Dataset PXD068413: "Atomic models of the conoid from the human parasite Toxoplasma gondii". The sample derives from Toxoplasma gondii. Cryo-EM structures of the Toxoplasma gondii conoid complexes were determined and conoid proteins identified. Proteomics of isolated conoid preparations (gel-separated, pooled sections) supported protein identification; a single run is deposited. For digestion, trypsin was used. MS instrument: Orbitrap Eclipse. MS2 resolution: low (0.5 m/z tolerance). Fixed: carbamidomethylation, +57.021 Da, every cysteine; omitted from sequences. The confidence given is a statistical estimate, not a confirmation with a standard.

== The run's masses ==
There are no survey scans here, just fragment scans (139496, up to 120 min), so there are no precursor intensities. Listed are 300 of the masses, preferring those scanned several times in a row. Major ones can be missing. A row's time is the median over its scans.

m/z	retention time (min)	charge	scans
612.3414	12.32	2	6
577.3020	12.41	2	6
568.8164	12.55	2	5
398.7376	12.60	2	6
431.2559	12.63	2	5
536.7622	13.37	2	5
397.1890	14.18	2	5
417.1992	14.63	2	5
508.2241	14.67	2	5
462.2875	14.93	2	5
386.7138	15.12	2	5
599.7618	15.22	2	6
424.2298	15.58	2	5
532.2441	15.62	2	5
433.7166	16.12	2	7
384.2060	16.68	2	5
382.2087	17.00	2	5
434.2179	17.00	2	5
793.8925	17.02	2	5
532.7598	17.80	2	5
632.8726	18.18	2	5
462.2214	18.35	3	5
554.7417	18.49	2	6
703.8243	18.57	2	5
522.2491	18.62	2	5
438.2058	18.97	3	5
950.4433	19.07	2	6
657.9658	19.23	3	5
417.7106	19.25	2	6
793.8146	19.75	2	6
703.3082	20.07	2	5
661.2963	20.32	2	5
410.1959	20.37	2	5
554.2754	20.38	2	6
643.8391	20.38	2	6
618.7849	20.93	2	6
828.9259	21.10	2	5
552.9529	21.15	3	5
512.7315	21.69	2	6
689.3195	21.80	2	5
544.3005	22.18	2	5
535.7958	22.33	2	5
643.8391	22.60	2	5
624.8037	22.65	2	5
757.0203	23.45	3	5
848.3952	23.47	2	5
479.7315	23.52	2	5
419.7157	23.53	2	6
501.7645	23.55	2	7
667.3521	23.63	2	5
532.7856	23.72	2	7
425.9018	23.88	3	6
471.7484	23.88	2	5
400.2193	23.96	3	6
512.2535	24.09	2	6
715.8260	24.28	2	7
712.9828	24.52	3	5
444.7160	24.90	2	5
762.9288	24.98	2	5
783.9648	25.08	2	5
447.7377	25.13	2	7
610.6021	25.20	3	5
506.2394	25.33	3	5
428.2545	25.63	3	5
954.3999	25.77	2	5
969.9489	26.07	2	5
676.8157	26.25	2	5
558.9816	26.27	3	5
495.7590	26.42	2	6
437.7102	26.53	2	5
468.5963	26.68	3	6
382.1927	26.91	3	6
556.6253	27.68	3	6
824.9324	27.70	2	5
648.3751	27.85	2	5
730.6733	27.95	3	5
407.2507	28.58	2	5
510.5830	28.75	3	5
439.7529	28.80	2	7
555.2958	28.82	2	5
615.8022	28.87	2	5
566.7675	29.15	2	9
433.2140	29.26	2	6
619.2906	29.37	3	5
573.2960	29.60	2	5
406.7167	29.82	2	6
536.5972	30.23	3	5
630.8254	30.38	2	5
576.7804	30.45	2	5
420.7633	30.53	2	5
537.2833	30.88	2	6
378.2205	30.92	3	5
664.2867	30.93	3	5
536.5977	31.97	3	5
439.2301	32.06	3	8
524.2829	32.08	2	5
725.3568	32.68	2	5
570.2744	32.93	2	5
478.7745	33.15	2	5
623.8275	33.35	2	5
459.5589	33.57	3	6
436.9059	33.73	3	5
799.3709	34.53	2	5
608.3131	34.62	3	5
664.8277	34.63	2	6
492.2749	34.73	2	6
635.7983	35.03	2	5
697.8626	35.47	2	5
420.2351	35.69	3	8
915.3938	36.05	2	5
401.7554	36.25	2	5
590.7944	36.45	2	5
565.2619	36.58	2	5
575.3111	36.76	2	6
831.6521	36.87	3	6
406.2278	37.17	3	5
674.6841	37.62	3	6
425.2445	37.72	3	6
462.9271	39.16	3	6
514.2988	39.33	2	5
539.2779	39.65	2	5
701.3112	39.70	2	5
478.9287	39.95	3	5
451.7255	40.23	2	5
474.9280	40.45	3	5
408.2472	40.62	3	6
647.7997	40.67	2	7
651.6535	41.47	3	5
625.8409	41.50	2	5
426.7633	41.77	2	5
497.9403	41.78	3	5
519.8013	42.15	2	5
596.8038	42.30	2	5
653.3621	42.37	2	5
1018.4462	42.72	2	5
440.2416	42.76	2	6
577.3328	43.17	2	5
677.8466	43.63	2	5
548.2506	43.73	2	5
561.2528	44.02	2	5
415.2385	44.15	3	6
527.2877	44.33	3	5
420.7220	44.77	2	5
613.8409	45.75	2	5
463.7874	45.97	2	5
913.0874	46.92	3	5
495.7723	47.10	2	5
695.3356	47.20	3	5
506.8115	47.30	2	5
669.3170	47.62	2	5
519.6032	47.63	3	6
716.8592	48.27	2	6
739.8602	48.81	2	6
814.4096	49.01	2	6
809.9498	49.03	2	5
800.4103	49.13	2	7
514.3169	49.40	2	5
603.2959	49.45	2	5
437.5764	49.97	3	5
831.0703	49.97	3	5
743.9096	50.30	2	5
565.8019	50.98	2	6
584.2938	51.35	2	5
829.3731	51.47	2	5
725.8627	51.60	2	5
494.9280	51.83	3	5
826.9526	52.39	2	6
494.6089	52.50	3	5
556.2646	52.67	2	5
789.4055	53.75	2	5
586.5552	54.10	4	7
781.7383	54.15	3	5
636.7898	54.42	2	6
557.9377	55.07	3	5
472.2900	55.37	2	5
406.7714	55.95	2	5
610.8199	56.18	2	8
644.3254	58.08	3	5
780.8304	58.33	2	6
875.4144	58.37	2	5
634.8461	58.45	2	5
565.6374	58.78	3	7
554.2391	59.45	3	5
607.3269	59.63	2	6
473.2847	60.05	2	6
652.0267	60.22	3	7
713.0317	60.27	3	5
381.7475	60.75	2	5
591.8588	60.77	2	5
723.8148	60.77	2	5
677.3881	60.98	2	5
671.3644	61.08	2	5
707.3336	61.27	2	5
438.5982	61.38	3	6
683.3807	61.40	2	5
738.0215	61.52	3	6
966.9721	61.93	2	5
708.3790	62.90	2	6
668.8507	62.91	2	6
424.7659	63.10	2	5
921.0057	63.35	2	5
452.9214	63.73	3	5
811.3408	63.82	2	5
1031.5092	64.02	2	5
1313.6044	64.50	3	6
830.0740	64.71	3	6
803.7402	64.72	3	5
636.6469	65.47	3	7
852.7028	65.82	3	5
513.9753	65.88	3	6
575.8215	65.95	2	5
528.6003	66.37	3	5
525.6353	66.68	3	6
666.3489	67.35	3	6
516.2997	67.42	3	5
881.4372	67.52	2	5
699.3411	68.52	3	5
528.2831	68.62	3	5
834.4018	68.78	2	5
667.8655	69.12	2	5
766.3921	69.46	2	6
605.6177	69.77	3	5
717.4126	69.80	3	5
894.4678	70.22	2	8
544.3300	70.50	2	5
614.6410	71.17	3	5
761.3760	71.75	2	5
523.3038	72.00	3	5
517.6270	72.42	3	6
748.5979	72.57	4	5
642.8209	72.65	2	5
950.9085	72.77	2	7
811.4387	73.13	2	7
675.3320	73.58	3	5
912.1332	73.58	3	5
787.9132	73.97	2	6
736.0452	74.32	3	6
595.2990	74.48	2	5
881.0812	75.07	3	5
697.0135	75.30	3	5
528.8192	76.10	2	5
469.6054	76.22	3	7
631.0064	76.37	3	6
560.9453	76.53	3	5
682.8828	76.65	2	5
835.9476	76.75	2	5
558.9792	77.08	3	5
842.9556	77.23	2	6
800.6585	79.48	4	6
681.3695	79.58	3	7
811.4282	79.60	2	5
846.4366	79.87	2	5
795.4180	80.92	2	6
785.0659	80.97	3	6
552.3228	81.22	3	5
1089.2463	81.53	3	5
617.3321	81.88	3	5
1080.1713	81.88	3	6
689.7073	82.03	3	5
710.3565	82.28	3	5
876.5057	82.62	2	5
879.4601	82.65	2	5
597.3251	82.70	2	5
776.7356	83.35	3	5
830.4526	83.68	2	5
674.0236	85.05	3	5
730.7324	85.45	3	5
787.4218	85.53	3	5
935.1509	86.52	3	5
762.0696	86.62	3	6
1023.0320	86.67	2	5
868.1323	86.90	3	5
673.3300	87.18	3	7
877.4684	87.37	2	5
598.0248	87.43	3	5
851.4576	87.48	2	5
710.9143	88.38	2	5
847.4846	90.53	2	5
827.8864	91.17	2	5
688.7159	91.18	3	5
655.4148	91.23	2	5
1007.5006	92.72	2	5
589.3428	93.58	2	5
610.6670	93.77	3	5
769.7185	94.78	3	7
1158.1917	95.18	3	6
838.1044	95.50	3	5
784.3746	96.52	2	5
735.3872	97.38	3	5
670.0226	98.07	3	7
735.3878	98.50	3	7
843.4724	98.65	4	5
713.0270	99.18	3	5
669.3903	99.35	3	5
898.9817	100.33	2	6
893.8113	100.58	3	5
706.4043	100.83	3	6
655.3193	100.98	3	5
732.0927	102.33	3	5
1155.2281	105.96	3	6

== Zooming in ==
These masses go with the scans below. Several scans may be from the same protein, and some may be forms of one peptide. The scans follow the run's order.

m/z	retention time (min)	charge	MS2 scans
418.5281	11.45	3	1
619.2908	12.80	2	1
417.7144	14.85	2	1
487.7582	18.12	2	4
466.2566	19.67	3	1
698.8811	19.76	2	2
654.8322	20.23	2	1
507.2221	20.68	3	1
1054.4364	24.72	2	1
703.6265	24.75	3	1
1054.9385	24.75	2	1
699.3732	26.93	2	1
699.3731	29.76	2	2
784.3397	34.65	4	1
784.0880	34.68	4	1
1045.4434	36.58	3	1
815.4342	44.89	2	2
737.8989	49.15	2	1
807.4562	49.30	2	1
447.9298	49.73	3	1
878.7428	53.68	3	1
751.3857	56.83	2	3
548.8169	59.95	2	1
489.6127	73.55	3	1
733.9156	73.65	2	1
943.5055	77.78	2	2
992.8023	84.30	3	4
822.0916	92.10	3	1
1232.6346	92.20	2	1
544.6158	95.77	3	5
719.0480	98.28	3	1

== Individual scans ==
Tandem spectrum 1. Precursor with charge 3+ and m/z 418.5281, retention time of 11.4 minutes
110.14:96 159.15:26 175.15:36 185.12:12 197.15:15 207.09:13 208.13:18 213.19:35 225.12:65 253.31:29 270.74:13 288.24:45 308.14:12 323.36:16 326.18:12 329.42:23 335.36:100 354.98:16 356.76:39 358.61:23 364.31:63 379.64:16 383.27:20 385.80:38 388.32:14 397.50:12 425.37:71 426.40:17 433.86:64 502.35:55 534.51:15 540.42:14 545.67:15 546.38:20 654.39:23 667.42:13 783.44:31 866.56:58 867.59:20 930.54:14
Interpreted peaks:
110.14: imm H
425.37: y3+
288.24: y2+
356.76: y8+++
385.80: y9+++
175.15: y1+
783.44: y6+
159.15: a2+
654.39: y5+
383.27: y6-H2O++
426.40: y3+ M+1
534.51: y8++
540.42: y4+ or b9++
930.54: y7+
270.74: y4++
Possible peptides:
* VSHM[Oxidation]ENDHLR	99%

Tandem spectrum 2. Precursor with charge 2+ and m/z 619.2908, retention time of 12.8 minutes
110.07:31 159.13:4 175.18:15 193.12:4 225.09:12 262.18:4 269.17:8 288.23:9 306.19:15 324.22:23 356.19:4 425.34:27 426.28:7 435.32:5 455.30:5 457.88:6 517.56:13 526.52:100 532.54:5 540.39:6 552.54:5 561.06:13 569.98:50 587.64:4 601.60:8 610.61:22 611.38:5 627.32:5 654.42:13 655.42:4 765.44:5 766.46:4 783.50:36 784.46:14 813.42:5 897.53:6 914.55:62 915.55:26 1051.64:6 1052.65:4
Relative to scan 1, this peptide measures about 16.00 Da lighter. The peaks in common include that scan's y1+, y2+, y3+, y5+ and y6+. Shifted by that mass, divided by the ion's charge: that scan's y7+ to 914.55, y8++ to 526.52.
Interpreted peaks:
526.52: y8++
914.55: y7+
569.98: y9++
783.50: y6+
110.07: imm H
425.34: y3+
915.55: y7+ M+1
324.22: b3+
610.61: p-H2O++
175.18: y1+
306.19: b3-H2O+
784.46: y6+ M+1
561.06: y9-H2O++
517.56: y8-H2O++
654.42: y5+
288.23: y2+
426.28: y3+ M+1
1051.64: y8+
457.88: y7++
540.39: y4+
897.53: y7-NH3+
813.42: b7+
765.44: y6-H2O+
455.30: b4+
159.13: a2+
655.42: y5+ M+1
1052.65: y8+ M+1
Possible peptides:
* VSHMENDHLR	99%

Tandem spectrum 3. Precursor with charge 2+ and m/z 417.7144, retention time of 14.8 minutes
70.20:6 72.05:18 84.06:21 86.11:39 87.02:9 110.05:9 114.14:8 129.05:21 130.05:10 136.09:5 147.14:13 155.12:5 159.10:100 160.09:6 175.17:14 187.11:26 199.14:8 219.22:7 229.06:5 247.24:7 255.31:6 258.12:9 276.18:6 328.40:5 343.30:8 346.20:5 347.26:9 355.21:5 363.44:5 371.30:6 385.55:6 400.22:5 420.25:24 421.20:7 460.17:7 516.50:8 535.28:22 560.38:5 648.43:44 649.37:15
Interpreted peaks:
159.10: a2+
648.43: y6+
86.11: imm L/I
187.11: b2+
420.25: y4+
535.28: y5+
129.05: y1-H2O+
72.05: imm V
649.37: y6+ M+1
147.14: y1+
258.12: y2-H2O+
421.20: y4+ M+1
276.18: y2+
346.20: y3-NH3+
Possible peptides:
* SVLDGSEK	99%

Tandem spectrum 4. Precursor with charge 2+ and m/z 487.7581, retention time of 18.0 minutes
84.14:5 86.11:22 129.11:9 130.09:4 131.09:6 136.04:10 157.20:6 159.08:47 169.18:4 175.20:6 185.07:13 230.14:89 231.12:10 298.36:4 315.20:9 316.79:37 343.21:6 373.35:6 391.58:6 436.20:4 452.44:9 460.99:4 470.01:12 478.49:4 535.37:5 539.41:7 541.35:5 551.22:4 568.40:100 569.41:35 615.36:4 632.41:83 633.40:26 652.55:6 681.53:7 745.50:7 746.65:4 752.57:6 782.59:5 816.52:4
Interpreted peaks:
230.14: b3+
632.41: y5+
159.08: b2+
316.79: y5++
633.40: y5+ M+1
86.11: imm L/I
315.20: a4+
539.41: b6+
745.50: y6+
157.20: y1-H2O+
175.20: y1+
373.35: y6++
131.09: a2+
343.21: b4+
782.59: b8-H2O+
535.37: y4+
436.20: y3+
816.52: y7+
615.36: y5-NH3+
746.65: y6+ M+1
Possible peptides:
* TGALPVNM[Oxidation]R	99%

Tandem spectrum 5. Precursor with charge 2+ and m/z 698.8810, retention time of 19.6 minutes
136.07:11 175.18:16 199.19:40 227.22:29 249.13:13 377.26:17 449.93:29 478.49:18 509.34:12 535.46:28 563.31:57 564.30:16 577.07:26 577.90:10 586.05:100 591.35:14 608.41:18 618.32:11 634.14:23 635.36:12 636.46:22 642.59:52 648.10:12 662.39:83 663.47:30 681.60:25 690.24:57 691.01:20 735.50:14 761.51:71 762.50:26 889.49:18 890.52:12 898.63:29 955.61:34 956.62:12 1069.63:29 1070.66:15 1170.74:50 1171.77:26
Interpreted peaks:
586.05: y11++
662.39: y6+
761.51: y7+
563.31: y5+
690.24: p-H2O++
642.59: y12++
1170.74: y11+
199.19: a2+
955.61: y9+
663.47: y6+ M+1
898.63: y8+
227.22: b2+
449.93: y8++
1069.63: y10+
535.46: y10++
762.50: y7+ M+1
1171.77: y11+ M+1
577.07: y11-H2O++
636.46: b6+
608.41: a6+
478.49: y9++
377.26: y3+
175.18: y1+
564.30: y5+ M+1
1070.66: y10+ M+1
735.50: b7+
956.62: y9+ M+1
Possible peptides:
* ILTNGHVVGETTR	99%

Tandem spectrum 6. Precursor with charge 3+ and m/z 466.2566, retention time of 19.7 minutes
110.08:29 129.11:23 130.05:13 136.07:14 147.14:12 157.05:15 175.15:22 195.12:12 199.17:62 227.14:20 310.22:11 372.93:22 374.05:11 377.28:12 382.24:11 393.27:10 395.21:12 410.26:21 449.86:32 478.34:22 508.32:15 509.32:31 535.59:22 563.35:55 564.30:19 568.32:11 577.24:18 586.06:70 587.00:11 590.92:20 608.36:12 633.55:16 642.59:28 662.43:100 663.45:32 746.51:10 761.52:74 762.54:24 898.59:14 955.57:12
Same neutral mass as scan 5, at another charge and at about the same time. Shared peaks include scan 5's y7+, y8+, y8++, y9+, y9++, y10++, y11++ and y12++.
Interpreted peaks:
662.43: y6+
761.52: y7+
586.06: y11++
199.17: a2+
563.35: y5+
449.86: y8++
663.45: y6+ M+1
110.08: imm H
642.59: y12++
762.54: y7+ M+1
175.15: y1+
478.34: y9++
535.59: y10++
227.14: b2+
564.30: y5+ M+1
633.55: y12-H2O++
898.59: y8+
377.28: y3+
955.57: y9+
Possible peptides:
* ILTNGHVVGETTR	99%

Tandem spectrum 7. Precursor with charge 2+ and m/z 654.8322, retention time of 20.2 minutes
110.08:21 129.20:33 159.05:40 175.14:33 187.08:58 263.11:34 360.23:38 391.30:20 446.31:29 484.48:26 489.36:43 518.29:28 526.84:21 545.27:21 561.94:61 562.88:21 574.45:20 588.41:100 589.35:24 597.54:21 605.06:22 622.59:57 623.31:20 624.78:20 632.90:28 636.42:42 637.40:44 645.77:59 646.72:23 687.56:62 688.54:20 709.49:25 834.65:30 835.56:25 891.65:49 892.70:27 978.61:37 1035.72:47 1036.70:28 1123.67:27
Interpreted peaks:
588.41: y5+
687.56: y6+
561.94: y11++
645.77: p-H2O++
187.08: b2+
891.65: y8+
1035.72: y10+
489.36: y4+
159.05: a2+
360.23: y3+
978.61: y9+
175.14: y1+
834.65: y7+
446.31: y8++
1036.70: y10+ M+1
518.29: y10++
892.70: y8+ M+1
589.35: y5+ M+1
597.54: y12++
688.54: y6+ M+1
Possible peptides:
* DASGSGFVVEGKR	99%

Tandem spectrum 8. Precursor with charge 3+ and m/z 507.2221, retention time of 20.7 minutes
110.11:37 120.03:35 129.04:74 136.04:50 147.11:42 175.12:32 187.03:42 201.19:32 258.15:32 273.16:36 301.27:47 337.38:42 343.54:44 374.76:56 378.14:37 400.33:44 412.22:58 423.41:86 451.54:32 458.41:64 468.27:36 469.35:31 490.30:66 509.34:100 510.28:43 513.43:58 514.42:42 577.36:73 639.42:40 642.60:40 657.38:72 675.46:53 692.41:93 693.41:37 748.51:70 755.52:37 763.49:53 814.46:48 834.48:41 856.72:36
Interpreted peaks:
692.41: y6+
577.36: y5+
490.30: y4+
763.49: y7+
834.48: y8+
693.41: y6+ M+1
201.19: b2+
175.12: y1+
Possible peptides:
* EAVADEAAADSGEER	99%

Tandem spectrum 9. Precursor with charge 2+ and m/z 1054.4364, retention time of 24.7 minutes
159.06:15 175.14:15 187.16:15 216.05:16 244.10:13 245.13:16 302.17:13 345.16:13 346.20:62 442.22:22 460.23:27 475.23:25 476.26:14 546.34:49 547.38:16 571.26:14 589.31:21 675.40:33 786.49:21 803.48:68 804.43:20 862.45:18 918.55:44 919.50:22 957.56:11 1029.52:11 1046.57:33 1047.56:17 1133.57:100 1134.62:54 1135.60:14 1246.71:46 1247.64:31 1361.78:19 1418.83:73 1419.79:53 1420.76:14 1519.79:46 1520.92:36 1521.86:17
Interpreted peaks:
1133.57: y10+
1418.83: y13+
803.48: y7+
346.20: y3+
1134.62: y10+ M+1
1419.79: y13+ M+1
546.34: y5+
1246.71: y11+
1519.79: y14+
918.55: y8+
1520.92: y14+ M+1
675.40: y6+
1046.57: y9+
1247.64: y11+ M+1
460.23: b5+
475.23: y4+
919.50: y8+ M+1
442.22: b5-H2O+
786.49: y7-NH3+
589.31: b6+
804.43: y7+ M+1
1361.78: y12+
862.45: b9+
1047.56: y9+ M+1
216.05: b3+
547.38: y5+ M+1
159.06: b2+
175.14: y1+
571.26: b6-H2O+
345.16: b4+
1029.52: y9-NH3+
957.56: b10-H2O+
Possible peptides:
* TGGEDETGDLSQDQEAEGNR	99%

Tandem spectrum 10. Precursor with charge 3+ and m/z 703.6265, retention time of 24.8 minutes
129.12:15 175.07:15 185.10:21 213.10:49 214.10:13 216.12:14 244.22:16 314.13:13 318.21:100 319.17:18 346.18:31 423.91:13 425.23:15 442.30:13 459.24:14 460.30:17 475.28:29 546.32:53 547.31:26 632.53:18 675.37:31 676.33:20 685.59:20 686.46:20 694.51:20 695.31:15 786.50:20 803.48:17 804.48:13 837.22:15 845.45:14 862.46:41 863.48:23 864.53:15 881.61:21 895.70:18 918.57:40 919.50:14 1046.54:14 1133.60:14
Interpreted peaks:
546.32: y5+
862.46: b9+
918.57: y8+
346.18: y3+
675.37: y6+
475.28: y4+
547.31: y5+ M+1
863.48: b9+ M+1
786.50: y7-NH3+
460.30: b5+
803.48: y7+
175.07: y1+
919.50: y8+ M+1
216.12: b3+
1046.54: y9+
1133.60: y10+
442.30: b5-H2O+
Possible peptides:
* TGGEDETGDLSQDQEAEGNR isolated at M+1	99%

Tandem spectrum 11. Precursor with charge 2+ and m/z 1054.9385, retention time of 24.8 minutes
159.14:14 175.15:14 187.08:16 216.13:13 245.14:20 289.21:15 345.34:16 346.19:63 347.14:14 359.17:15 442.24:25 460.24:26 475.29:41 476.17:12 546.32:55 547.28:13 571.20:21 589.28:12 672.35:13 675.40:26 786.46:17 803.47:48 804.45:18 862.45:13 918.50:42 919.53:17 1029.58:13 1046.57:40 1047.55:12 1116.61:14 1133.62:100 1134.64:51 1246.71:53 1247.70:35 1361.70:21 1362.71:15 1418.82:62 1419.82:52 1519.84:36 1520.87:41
Interpreted peaks:
1133.62: y10+
346.19: y3+
1418.82: y13+
546.32: y5+
1246.71: y11+
1419.82: y13+ M+1
1134.64: y10+ M+1
803.47: y7+
918.50: y8+
1520.87: y14+ M+1
475.29: y4+
1046.57: y9+
1519.84: y14+
1247.70: y11+ M+1
675.40: y6+
460.24: b5+
442.24: b5-H2O+
1361.70: y12+
571.20: b6-H2O+
804.45: y7+ M+1
786.46: y7-NH3+
919.53: y8+ M+1
345.34: b4+
1362.71: y12+ M+1
289.21: y2+
1116.61: y10-NH3+
175.15: y1+
159.14: b2+
862.45: b9+
216.13: b3+
1029.58: y9-NH3+
672.35: b7-H2O+
547.28: y5+ M+1
1047.55: y9+ M+1
476.17: y4+ M+1
589.28: b6+
Possible peptides:
* TGGEDETGDLSQDQEAEGNR isolated at M+1	99%

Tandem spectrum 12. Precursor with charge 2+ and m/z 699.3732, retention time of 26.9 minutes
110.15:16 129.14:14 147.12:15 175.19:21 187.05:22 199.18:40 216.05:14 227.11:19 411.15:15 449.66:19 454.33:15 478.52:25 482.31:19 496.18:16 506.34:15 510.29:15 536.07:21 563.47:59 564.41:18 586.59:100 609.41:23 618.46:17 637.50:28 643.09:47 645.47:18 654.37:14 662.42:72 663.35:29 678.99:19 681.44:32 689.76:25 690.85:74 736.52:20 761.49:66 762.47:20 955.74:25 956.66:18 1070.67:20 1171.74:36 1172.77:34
Against scan 6, this peptide measures about 0.98 Da heavier. Shared peaks include that scan's b2+, y1+, y5+, y6+, y7+, y9+, y9++ and y10++.
Interpreted peaks:
586.59: y11++
690.85: p-H2O++
662.42: y6+
761.49: y7+
563.47: y5+
643.09: y12++
199.18: a2+
1171.74: y11+
663.35: y6+ M+1
637.50: b6+
478.52: y9++
955.74: y9+
536.07: y10++
175.19: y1+
1070.67: y10+
762.47: y7+ M+1
736.52: b7+
482.31: b5-H2O+
227.11: b2+
564.41: y5+ M+1
956.66: y9+ M+1
645.47: y6-NH3+
110.15: imm H
506.34: y4+
Possible peptides:
* ILTN[Deamidated]GHVVGETTR	98%

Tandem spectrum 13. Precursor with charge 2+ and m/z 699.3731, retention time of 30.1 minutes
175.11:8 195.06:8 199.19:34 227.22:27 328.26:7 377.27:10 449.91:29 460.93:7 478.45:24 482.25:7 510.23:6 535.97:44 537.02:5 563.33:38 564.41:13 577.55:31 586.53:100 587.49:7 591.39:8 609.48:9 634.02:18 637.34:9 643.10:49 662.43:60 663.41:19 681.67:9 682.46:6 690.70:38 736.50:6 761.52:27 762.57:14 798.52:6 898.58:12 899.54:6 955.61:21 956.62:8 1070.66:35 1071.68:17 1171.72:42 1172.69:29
The same precursor as scan 12, but 3 min later. The peaks in common include that scan's y7+, y9+, y9++, y10+, y10++, y11+, y11++ and y12++.
Interpreted peaks:
586.53: y11++
662.43: y6+
643.10: y12++
535.97: y10++
1171.72: y11+
690.70: p-H2O++
563.33: y5+
1070.66: y10+
199.19: a2+
577.55: y11-H2O++
1172.69: y11+ M+1
449.91: y8++
761.52: y7+
227.22: b2+
478.45: y9++
955.61: y9+
663.41: y6+ M+1
634.02: y12-H2O++
1071.68: y10+ M+1
762.57: y7+ M+1
564.41: y5+ M+1
898.58: y8+
377.27: y3+
637.34: b6+
609.48: a6+
175.11: y1+
956.62: y9+ M+1
328.26: b3+
482.25: b5-H2O+
736.50: b7+
899.54: y8+ M+1
Possible peptides:
* ILTN[Deamidated]GHVVGETTR	98%

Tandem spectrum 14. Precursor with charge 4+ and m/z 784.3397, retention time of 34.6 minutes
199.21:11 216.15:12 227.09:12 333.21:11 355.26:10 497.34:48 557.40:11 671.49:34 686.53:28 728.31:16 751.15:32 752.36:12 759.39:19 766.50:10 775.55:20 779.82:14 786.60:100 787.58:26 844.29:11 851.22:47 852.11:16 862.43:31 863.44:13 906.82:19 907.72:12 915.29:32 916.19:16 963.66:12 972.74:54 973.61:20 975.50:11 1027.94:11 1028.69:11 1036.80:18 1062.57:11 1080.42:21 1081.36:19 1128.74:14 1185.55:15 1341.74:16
Interpreted peaks:
786.60: y7+ or y14++
972.74: y17++
851.22: y15++
671.49: y6-H2O+
751.15: y13++
915.29: y16++ or y8+
862.43: b9+
686.53: y12++
1080.42: y19++
1036.80: y18++ or b20-H2O++
779.82: p-H2O++++
863.44: b9+ M+1
963.66: y17-H2O++
216.15: b3+
1062.57: b11+
975.50: b10+
844.29: b9-H2O+
333.21: y3+
Possible peptides:
* TGGEDETGDLSQDQEAEGNREEPEQVEGK isolated at M+1	80%
* TGGEDETGDLSQDQEAEGNREEPEQ[Deamidated]VEGK	5%
* something else	15%

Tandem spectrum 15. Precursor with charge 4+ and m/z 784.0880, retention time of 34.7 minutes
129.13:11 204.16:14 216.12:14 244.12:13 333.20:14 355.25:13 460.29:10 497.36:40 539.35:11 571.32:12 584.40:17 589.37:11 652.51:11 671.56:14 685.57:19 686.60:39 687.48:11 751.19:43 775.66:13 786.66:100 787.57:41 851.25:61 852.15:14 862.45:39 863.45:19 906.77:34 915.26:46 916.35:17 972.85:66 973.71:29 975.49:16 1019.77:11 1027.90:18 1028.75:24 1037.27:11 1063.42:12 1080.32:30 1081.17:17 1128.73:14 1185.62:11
Against scan 9, the neutral mass is about 1025.46 Da heavier. The peaks in common include that scan's b3+, b5+, b6+ and b9+.
Interpreted peaks:
786.66: y14++ or y7+
972.85: y17++
851.25: y15++
915.26: y16++ or y8+
751.19: y13++
862.45: b9+
686.60: y12++
1080.32: y19++
863.45: b9+ M+1
975.49: b10+
204.16: y2+
333.20: y3+
216.12: b3+
571.32: b6-H2O+
589.37: b6+
129.13: y1-H2O+
460.29: b5+
Possible peptides:
* TGGEDETGDLSQDQEAEGNREEPEQVEGK	90%

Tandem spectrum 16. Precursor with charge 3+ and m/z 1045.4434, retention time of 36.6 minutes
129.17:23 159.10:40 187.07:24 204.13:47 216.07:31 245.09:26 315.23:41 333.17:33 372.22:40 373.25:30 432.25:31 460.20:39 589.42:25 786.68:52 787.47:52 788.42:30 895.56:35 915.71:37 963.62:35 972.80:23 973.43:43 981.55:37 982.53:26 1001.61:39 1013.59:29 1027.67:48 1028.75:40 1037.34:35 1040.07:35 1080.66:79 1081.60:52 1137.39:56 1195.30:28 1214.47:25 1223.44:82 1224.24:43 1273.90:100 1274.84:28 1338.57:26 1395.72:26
Against scan 15, this peptide measures about 0.99 Da heavier. Shared peaks include that scan's b3+, b5+, y2+, y3+, y17++ and y19++.
Interpreted peaks:
1273.90: y23++
1223.44: y22++ or b23++
1080.66: y19++
1137.39: y20++
787.47: y7+
786.68: y14++
204.13: y2+
159.10: b2+
460.20: b5+
915.71: y16++
1037.34: y18++
333.17: y3+
216.07: b3+
432.25: y4+
788.42: y7+ M+1
1338.57: y24++
1395.72: y25++
187.07: y2-NH3+
972.80: y17++
129.17: y1-H2O+
Possible peptides:
* TGGEDETGDLSQDQEAEGNREEPEQ[Deamidated]VEGK	75%
* TGGEDETGDLSQDQEAEGN[Deamidated]REEPEQVEGK	10%
* something else	15%

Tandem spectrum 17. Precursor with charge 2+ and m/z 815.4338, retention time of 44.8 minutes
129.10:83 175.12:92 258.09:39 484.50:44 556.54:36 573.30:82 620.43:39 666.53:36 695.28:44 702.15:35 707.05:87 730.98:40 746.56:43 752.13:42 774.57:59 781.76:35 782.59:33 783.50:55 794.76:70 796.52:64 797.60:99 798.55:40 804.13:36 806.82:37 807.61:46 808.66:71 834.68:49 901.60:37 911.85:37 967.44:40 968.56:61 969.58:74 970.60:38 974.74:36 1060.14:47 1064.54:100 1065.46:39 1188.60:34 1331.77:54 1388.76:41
Interpreted peaks:
1064.54: y9+
175.12: y1+
573.30: y5+
1331.77: y12+
1388.76: y13+
1065.46: y9+ M+1
901.60: y8+
806.82: p-H2O++
666.53: y12++
Possible peptides:
* KLGPGIYSQIPEGDR	90%

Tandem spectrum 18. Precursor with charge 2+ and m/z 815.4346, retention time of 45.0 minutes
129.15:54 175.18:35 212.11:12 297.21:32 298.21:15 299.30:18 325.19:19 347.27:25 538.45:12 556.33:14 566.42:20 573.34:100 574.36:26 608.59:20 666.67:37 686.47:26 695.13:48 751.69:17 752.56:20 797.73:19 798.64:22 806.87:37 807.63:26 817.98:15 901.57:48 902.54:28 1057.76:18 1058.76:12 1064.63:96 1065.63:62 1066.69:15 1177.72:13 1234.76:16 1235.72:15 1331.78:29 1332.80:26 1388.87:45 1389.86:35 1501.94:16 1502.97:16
The same precursor as scan 17 and at about the same time. The peaks in common include that scan's y1+, y5+, y8+, y9+, y12+, y12++ and y13+.
Interpreted peaks:
573.34: y5+
1064.63: y9+
1065.63: y9+ M+1
695.13: y13++
901.57: y8+
1388.87: y13+
806.87: p-H2O++
666.67: y12++
1389.86: y13+ M+1
175.18: y1+
1331.78: y12+
902.54: y8+ M+1
686.47: y6+
574.36: y5+ M+1
1332.80: y12+ M+1
347.27: y3+
798.64: b8-H2O+
566.42: b6+
1057.76: b10+
299.30: b3+
751.69: y14++
1502.97: y14+ M+1
1234.76: y11+
1501.94: y14+
1235.72: y11+ M+1
556.33: y5-NH3+
1177.72: y10+
538.45: a6+
1058.76: b10+ M+1
Possible peptides:
* KLGPGIYSQIPEGDR	99%

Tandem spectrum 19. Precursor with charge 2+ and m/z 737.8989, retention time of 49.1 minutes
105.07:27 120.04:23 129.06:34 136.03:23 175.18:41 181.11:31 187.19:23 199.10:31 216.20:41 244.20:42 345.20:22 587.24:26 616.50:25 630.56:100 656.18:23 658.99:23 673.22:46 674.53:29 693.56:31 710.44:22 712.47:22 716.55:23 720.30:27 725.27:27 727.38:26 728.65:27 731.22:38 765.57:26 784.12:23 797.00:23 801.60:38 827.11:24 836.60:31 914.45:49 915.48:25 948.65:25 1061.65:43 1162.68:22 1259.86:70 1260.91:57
Interpreted peaks:
630.56: y11++
1259.86: y11+
1260.91: y11+ M+1
914.45: y8+
673.22: y6+
1061.65: y9+
244.20: y2+
216.20: b2+
801.60: y7+
129.06: y1-H2O+
199.10: b2-NH3+
674.53: b6+
915.48: y8+ M+1
120.04: imm F
1162.68: y10+
345.20: y3+
Possible peptides:
* SQPTFLQTQVTPK	99%

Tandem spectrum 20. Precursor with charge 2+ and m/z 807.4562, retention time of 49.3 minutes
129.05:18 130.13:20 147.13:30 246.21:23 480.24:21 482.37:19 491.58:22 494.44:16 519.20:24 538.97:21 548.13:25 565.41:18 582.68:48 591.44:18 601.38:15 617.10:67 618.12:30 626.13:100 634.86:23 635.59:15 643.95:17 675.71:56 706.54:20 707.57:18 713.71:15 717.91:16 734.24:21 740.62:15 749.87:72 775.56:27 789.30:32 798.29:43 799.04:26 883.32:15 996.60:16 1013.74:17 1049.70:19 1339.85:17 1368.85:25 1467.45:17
Interpreted peaks:
749.87: y14++
798.29: p-H2O++
147.13: y1+
519.20: y5+
634.86: b12++
246.21: y2+
480.24: b4+
130.13: y1-NH3+
706.54: b6+
591.44: b11++
565.41: a5+
129.05: y1-H2O+
740.62: y14-H2O++
Possible peptides:
* DRHALLTSSLSSVVK isolated at M+1	99%

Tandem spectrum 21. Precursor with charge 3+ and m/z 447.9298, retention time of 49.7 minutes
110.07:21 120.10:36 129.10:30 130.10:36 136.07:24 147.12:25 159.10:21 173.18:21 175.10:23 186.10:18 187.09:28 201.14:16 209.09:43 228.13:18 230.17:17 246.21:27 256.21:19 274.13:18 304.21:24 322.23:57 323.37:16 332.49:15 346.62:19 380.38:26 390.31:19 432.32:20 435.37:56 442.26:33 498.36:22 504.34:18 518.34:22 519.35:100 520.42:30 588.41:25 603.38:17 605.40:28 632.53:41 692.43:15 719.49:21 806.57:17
Interpreted peaks:
519.35: y5+
322.23: b3+
435.37: b4+
209.09: b2+
632.53: y6+
130.10: y1-NH3+
442.26: p-H2O+++
520.42: y5+ M+1
129.10: y1-H2O+
605.40: b6-H2O+
246.21: y2+
147.12: y1+
304.21: b3-H2O+
518.34: b5-H2O+
110.07: imm H
719.49: y7+
173.18: y3++
432.32: y4+
806.57: y8+
692.43: b7-H2O+
Possible peptides:
* HALLTSSLSSVVK	99%

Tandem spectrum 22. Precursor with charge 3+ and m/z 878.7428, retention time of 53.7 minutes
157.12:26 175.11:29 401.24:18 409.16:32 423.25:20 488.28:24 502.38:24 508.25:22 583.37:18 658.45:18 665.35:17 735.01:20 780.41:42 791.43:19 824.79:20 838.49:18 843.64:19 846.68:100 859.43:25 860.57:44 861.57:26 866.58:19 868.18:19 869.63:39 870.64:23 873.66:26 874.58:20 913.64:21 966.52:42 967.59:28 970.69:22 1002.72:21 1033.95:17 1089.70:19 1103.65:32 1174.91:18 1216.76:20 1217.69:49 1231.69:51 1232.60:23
Interpreted peaks:
780.41: y8+
966.52: y10+
869.63: b17-H2O++
967.59: y10+ M+1
157.12: a2+
1216.76: y12+ or y24-H2O++
665.35: y7+
Possible peptides:
* AISGLGQHYTDSTSSYSVDSSGLSSK	60%
* something else	40%

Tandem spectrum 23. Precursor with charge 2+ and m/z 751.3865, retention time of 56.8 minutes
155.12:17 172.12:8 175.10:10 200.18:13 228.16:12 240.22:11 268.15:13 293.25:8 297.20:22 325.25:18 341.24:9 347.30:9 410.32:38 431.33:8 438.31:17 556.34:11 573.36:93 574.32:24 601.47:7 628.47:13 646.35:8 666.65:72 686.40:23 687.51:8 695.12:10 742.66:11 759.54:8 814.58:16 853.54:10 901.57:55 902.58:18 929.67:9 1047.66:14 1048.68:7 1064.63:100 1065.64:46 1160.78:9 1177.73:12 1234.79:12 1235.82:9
Compared with scan 17, this peptide measures about 128.09 Da lighter. The peaks in common include that scan's y1+, y5+, y8+, y9+ and y12++.
Interpreted peaks:
1064.63: y9+
573.36: y5+
666.65: y12++
901.57: y8+
1065.64: y9+ M+1
410.32: a5+
574.32: y5+ M+1
686.40: y6+
297.20: a4+
325.25: b4+
902.58: y8+ M+1
438.31: b5+
814.58: y7+
1047.66: y9-NH3+
268.15: b3+
1177.73: y10+
1234.79: y11+
742.66: p-H2O++
556.34: y5-NH3+
240.22: a3+
695.12: y13++
175.10: y1+
347.30: y3+
1235.82: y11+ M+1
929.67: b9+
687.51: y6+ M+1
601.47: b6+
1048.68: y9-NH3+ M+1
Possible peptides:
* LGPGIYSQIPEGDR	99%

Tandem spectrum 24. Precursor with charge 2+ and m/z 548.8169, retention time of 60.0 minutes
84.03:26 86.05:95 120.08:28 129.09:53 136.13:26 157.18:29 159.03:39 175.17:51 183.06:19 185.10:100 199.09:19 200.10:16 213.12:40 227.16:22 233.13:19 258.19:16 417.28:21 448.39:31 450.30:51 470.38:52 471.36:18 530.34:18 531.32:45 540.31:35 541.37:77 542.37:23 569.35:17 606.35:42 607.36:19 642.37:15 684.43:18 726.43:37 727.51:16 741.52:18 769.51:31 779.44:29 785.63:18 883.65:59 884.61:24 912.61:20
Interpreted peaks: -
Possible peptides: none found

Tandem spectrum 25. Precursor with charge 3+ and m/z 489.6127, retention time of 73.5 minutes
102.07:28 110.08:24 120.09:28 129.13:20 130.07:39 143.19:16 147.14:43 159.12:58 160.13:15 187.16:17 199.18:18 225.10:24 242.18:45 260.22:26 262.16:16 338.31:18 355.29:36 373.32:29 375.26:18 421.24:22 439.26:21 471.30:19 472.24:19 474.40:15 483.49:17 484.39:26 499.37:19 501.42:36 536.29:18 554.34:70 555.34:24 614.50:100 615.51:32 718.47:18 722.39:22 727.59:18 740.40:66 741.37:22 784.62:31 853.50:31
Interpreted peaks:
614.50: y5+
554.34: b5+
740.40: b7+
242.18: y2-H2O+
147.14: y1+
501.42: y4+
355.29: y3-H2O+
615.51: y5+ M+1
784.62: y7+
853.50: b8+
373.32: y3+
260.22: y2+
110.08: imm H
555.34: b5+ M+1
225.10: b2+
741.37: b7+ M+1
421.24: b4-H2O+
722.39: b7-H2O+
439.26: b4+
129.13: y1-H2O+
727.59: y6+
338.31: b3+
536.29: b5-H2O+
Possible peptides:
* HSLTDEGLLQIIK	99%

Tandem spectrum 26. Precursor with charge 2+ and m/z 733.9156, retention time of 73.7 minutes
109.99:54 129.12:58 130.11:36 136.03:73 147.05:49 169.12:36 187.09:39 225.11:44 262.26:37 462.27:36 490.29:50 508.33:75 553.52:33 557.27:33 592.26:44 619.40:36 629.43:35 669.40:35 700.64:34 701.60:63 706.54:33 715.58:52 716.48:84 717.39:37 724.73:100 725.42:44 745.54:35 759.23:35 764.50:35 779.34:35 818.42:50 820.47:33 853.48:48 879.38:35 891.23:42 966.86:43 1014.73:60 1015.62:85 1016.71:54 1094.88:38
The same neutral mass as scan 25, in a different charge state and at about the same time. Shared peaks include that scan's b2+, b8+ and y1+.
Interpreted peaks:
724.73: p-H2O++
129.12: y1-H2O+
147.05: y1+
853.48: b8+
225.11: b2+
Possible peptides:
* HSLTDEGLLQIIK	90%

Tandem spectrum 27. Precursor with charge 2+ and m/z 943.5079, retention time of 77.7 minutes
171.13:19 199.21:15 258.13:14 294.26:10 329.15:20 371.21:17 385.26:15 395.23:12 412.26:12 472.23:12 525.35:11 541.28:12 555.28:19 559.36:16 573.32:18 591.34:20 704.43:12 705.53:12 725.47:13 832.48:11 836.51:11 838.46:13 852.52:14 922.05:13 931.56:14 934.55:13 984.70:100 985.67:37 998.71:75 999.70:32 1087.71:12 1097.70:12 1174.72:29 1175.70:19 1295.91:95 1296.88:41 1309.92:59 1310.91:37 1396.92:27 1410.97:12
Interpreted peaks: -
Possible peptides: no confident match

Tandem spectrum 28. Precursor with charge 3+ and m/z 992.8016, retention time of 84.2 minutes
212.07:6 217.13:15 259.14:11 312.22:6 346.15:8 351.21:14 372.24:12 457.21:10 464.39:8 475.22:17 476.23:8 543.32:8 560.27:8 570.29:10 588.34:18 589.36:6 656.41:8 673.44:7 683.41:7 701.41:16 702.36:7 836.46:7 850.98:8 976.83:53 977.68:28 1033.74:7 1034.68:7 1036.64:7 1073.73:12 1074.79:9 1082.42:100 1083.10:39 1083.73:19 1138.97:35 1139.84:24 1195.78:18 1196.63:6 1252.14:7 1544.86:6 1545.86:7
Interpreted peaks:
1082.42: y18++
976.83: y16++
1138.97: y19++
588.34: b5+
475.22: b4+
701.41: b6+
217.13: b2+
351.21: y3+
457.21: b4-H2O+
570.29: b5-H2O+
346.15: b3+
560.27: a5+
464.39: y4+
683.41: b6-H2O+
836.46: y7+
1545.86: y13+ M+1
1033.74: y17++
702.36: b6+ M+1
1036.64: y9+
673.44: a6+
589.36: b5+ M+1
1544.86: y13+
Possible peptides:
* SEEELLLPNPYFHQQDAEENEIGFK	99%

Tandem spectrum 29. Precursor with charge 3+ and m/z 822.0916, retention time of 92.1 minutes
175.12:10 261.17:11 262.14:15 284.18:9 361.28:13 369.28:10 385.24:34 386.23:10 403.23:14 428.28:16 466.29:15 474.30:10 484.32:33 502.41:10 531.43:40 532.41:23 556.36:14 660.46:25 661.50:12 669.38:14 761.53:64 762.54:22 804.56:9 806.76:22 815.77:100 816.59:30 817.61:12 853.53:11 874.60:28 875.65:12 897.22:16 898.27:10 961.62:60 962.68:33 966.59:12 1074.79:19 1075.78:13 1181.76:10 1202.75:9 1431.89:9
Interpreted peaks:
815.77: y16++
761.53: y7+
961.62: y9+
531.43: y5+
385.24: b4-H2O+
962.68: y9+ M+1
484.32: b5-H2O+
874.60: y8+
660.46: y6+
762.54: y7+ M+1
1074.79: y10+
897.22: y17++
262.14: y2+
403.23: b4+
361.28: y3+
1075.78: y10+ M+1
875.65: y8+ M+1
661.50: y6+ M+1
386.23: b4-H2O+ M+1
175.12: y1+ or a2+
474.30: y4+ or a5+
502.41: b5+
1431.89: y14+
284.18: b3-H2O+
1202.75: y11+
Possible peptides:
* DSVTVLGYPTGGDQLSITEGIVSR	99%

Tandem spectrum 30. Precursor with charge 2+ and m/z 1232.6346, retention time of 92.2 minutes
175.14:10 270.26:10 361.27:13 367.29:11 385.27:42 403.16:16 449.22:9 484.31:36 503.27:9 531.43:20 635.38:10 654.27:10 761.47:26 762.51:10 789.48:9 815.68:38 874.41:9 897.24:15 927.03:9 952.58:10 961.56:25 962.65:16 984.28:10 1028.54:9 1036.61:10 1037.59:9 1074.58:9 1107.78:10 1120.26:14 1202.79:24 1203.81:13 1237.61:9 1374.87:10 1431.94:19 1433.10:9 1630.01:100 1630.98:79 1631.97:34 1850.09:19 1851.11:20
The same neutral mass as scan 29, at another charge and at about the same time. Shared peaks include scan 29's y7+, y8+, y9+, y10+, y11+, y14+, y16++ and y17++.
Interpreted peaks:
1630.01: y16+
1630.98: y16+ M+1
385.27: b4-H2O+
815.68: y16++
484.31: b5-H2O+
761.47: y7+
961.56: y9+
1202.79: y11+
531.43: y5+
1851.11: y18+ M+1
1850.09: y18+
1431.94: y14+
403.16: b4+
962.65: y9+ M+1
897.24: y17++
1203.81: y11+ M+1
361.27: y3+
175.14: y1+ or a2+
654.27: b7-H2O+
762.51: y7+ M+1
1374.87: y13+
1074.58: y10+
1433.10: y14+ M+1
874.41: y8+
Possible peptides:
* DSVTVLGYPTGGDQLSITEGIVSR	99%

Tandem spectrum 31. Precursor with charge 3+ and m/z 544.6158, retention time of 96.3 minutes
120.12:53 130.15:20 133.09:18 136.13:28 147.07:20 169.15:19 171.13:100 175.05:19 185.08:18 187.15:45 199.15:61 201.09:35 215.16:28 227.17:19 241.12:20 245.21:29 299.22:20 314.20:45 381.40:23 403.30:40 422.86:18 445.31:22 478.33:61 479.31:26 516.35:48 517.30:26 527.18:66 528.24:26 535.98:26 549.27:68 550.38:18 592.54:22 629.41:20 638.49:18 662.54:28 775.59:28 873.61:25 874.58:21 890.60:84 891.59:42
Interpreted peaks: -
Possible peptides: none found

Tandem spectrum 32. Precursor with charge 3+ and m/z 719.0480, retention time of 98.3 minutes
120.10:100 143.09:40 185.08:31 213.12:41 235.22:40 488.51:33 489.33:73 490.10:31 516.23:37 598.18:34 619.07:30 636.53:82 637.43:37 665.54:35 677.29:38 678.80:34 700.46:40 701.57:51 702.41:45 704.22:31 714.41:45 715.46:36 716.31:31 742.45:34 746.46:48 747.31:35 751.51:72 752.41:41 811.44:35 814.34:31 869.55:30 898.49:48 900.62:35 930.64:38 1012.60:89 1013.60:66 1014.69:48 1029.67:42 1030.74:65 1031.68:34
Interpreted peaks:
120.10: imm F
1012.60: y9+
636.53: y6+
489.33: y5+
751.51: y7+
1013.60: y9+ M+1
746.46: b7+
898.49: y8+
1029.67: b10+
752.41: y7+ M+1
930.64: b9+
637.43: y6+ M+1
Possible peptides:
* GLDIPHLPSVINFDFPSSAK isolated at M+1	90%

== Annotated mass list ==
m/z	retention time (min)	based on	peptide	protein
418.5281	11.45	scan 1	VSHM[Oxidation]ENDHLR	Trypsin domain-containing protein (A0A7J6K0R2)
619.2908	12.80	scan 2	VSHMENDHLR	Trypsin domain-containing protein (A0A7J6K0R2)
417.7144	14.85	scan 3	SVLDGSEK	Eukaryotic initiation factor-3, subunit 5, putative (A0A125YGE0)
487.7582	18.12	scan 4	TGALPVNM[Oxidation]R	Trypsin domain-containing protein (A0A7J6K0R2)
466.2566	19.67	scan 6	ILTNGHVVGETTR	Trypsin domain-containing protein (A0A7J6K0R2)
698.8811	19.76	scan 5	ILTNGHVVGETTR	Trypsin domain-containing protein (A0A7J6K0R2)
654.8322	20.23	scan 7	DASGSGFVVEGKR	Trypsin domain-containing protein (A0A7J6K0R2)
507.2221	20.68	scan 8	EAVADEAAADSGEER	Trypsin domain-containing protein (A0A7J6K0R2)
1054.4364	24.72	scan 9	TGGEDETGDLSQDQEAEGNR	Trypsin domain-containing protein (A0A7J6K0R2)
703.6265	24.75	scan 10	TGGEDETGDLSQDQEAEGNR isolated at M+1	Trypsin domain-containing protein (A0A7J6K0R2)
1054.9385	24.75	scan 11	TGGEDETGDLSQDQEAEGNR isolated at M+1	Trypsin domain-containing protein (A0A7J6K0R2)
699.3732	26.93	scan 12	ILTN[Deamidated]GHVVGETTR	Trypsin domain-containing protein (A0A7J6K0R2)
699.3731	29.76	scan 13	ILTN[Deamidated]GHVVGETTR	Trypsin domain-containing protein (A0A7J6K0R2)
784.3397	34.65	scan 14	TGGEDETGDLSQDQEAEGNREEPEQVEGK isolated at M+1 (uncertain)	Trypsin domain-containing protein (A0A7J6K0R2)
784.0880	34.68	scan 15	TGGEDETGDLSQDQEAEGNREEPEQVEGK	Trypsin domain-containing protein (A0A7J6K0R2)
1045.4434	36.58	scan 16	TGGEDETGDLSQDQEAEGNREEPEQ[Deamidated]VEGK (site uncertain)	Trypsin domain-containing protein (A0A7J6K0R2)
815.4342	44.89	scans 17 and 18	KLGPGIYSQIPEGDR	Trypsin domain-containing protein (A0A7J6K0R2)
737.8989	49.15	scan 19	SQPTFLQTQVTPK	Trypsin domain-containing protein (A0A7J6K0R2)
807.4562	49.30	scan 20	DRHALLTSSLSSVVK isolated at M+1	Trypsin domain-containing protein (A0A7J6K0R2)
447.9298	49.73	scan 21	HALLTSSLSSVVK	Trypsin domain-containing protein (A0A7J6K0R2)
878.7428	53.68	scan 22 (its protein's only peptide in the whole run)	AISGLGQHYTDSTSSYSVDSSGLSSK (uncertain)	RNA methylase family UPF0020 protein (S8F8U8), if the peptide is right (rests on one peptide)
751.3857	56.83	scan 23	LGPGIYSQIPEGDR	Trypsin domain-containing protein (A0A7J6K0R2)
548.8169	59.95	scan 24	unknown	-
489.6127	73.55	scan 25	HSLTDEGLLQIIK	Eukaryotic initiation factor-3, subunit 5, putative (A0A125YGE0)
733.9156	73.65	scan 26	HSLTDEGLLQIIK	Eukaryotic initiation factor-3, subunit 5, putative (A0A125YGE0)
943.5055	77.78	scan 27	unknown	-
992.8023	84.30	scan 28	SEEELLLPNPYFHQQDAEENEIGFK	Trypsin domain-containing protein (A0A7J6K0R2)
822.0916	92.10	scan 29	DSVTVLGYPTGGDQLSITEGIVSR	Trypsin domain-containing protein (A0A7J6K0R2)
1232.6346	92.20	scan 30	DSVTVLGYPTGGDQLSITEGIVSR	Trypsin domain-containing protein (A0A7J6K0R2)
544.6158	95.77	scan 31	unknown	-
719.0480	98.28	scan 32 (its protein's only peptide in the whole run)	GLDIPHLPSVINFDFPSSAK isolated at M+1	DEAD/DEAH box helicase domain-containing protein (S8GUV1) (rests on one peptide)

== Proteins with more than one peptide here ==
- Scans 1, 2, 4, 5, 6, 7, 8, 9, 10, 11, 12, 13, 14, 15, 16, 17, 18, 19, 20, 21, 23, 28, 29 and 30: 14 peptides of Trypsin domain-containing protein (TGRH88_068130, A0A7J6K0R2). These scans cover residues 156-170, 191-216, 268-291, 374-383, 525-537, 561-575, 598-612, 648-676, 691-699 and 736-760 of its 972 residues.
- Scans 3, 25 and 26: 2 peptides of Eukaryotic initiation factor-3, subunit 5, putative (TGME49_228190, A0A125YGE0). These scans cover residues 80-92 and 279-286 of its 346 residues.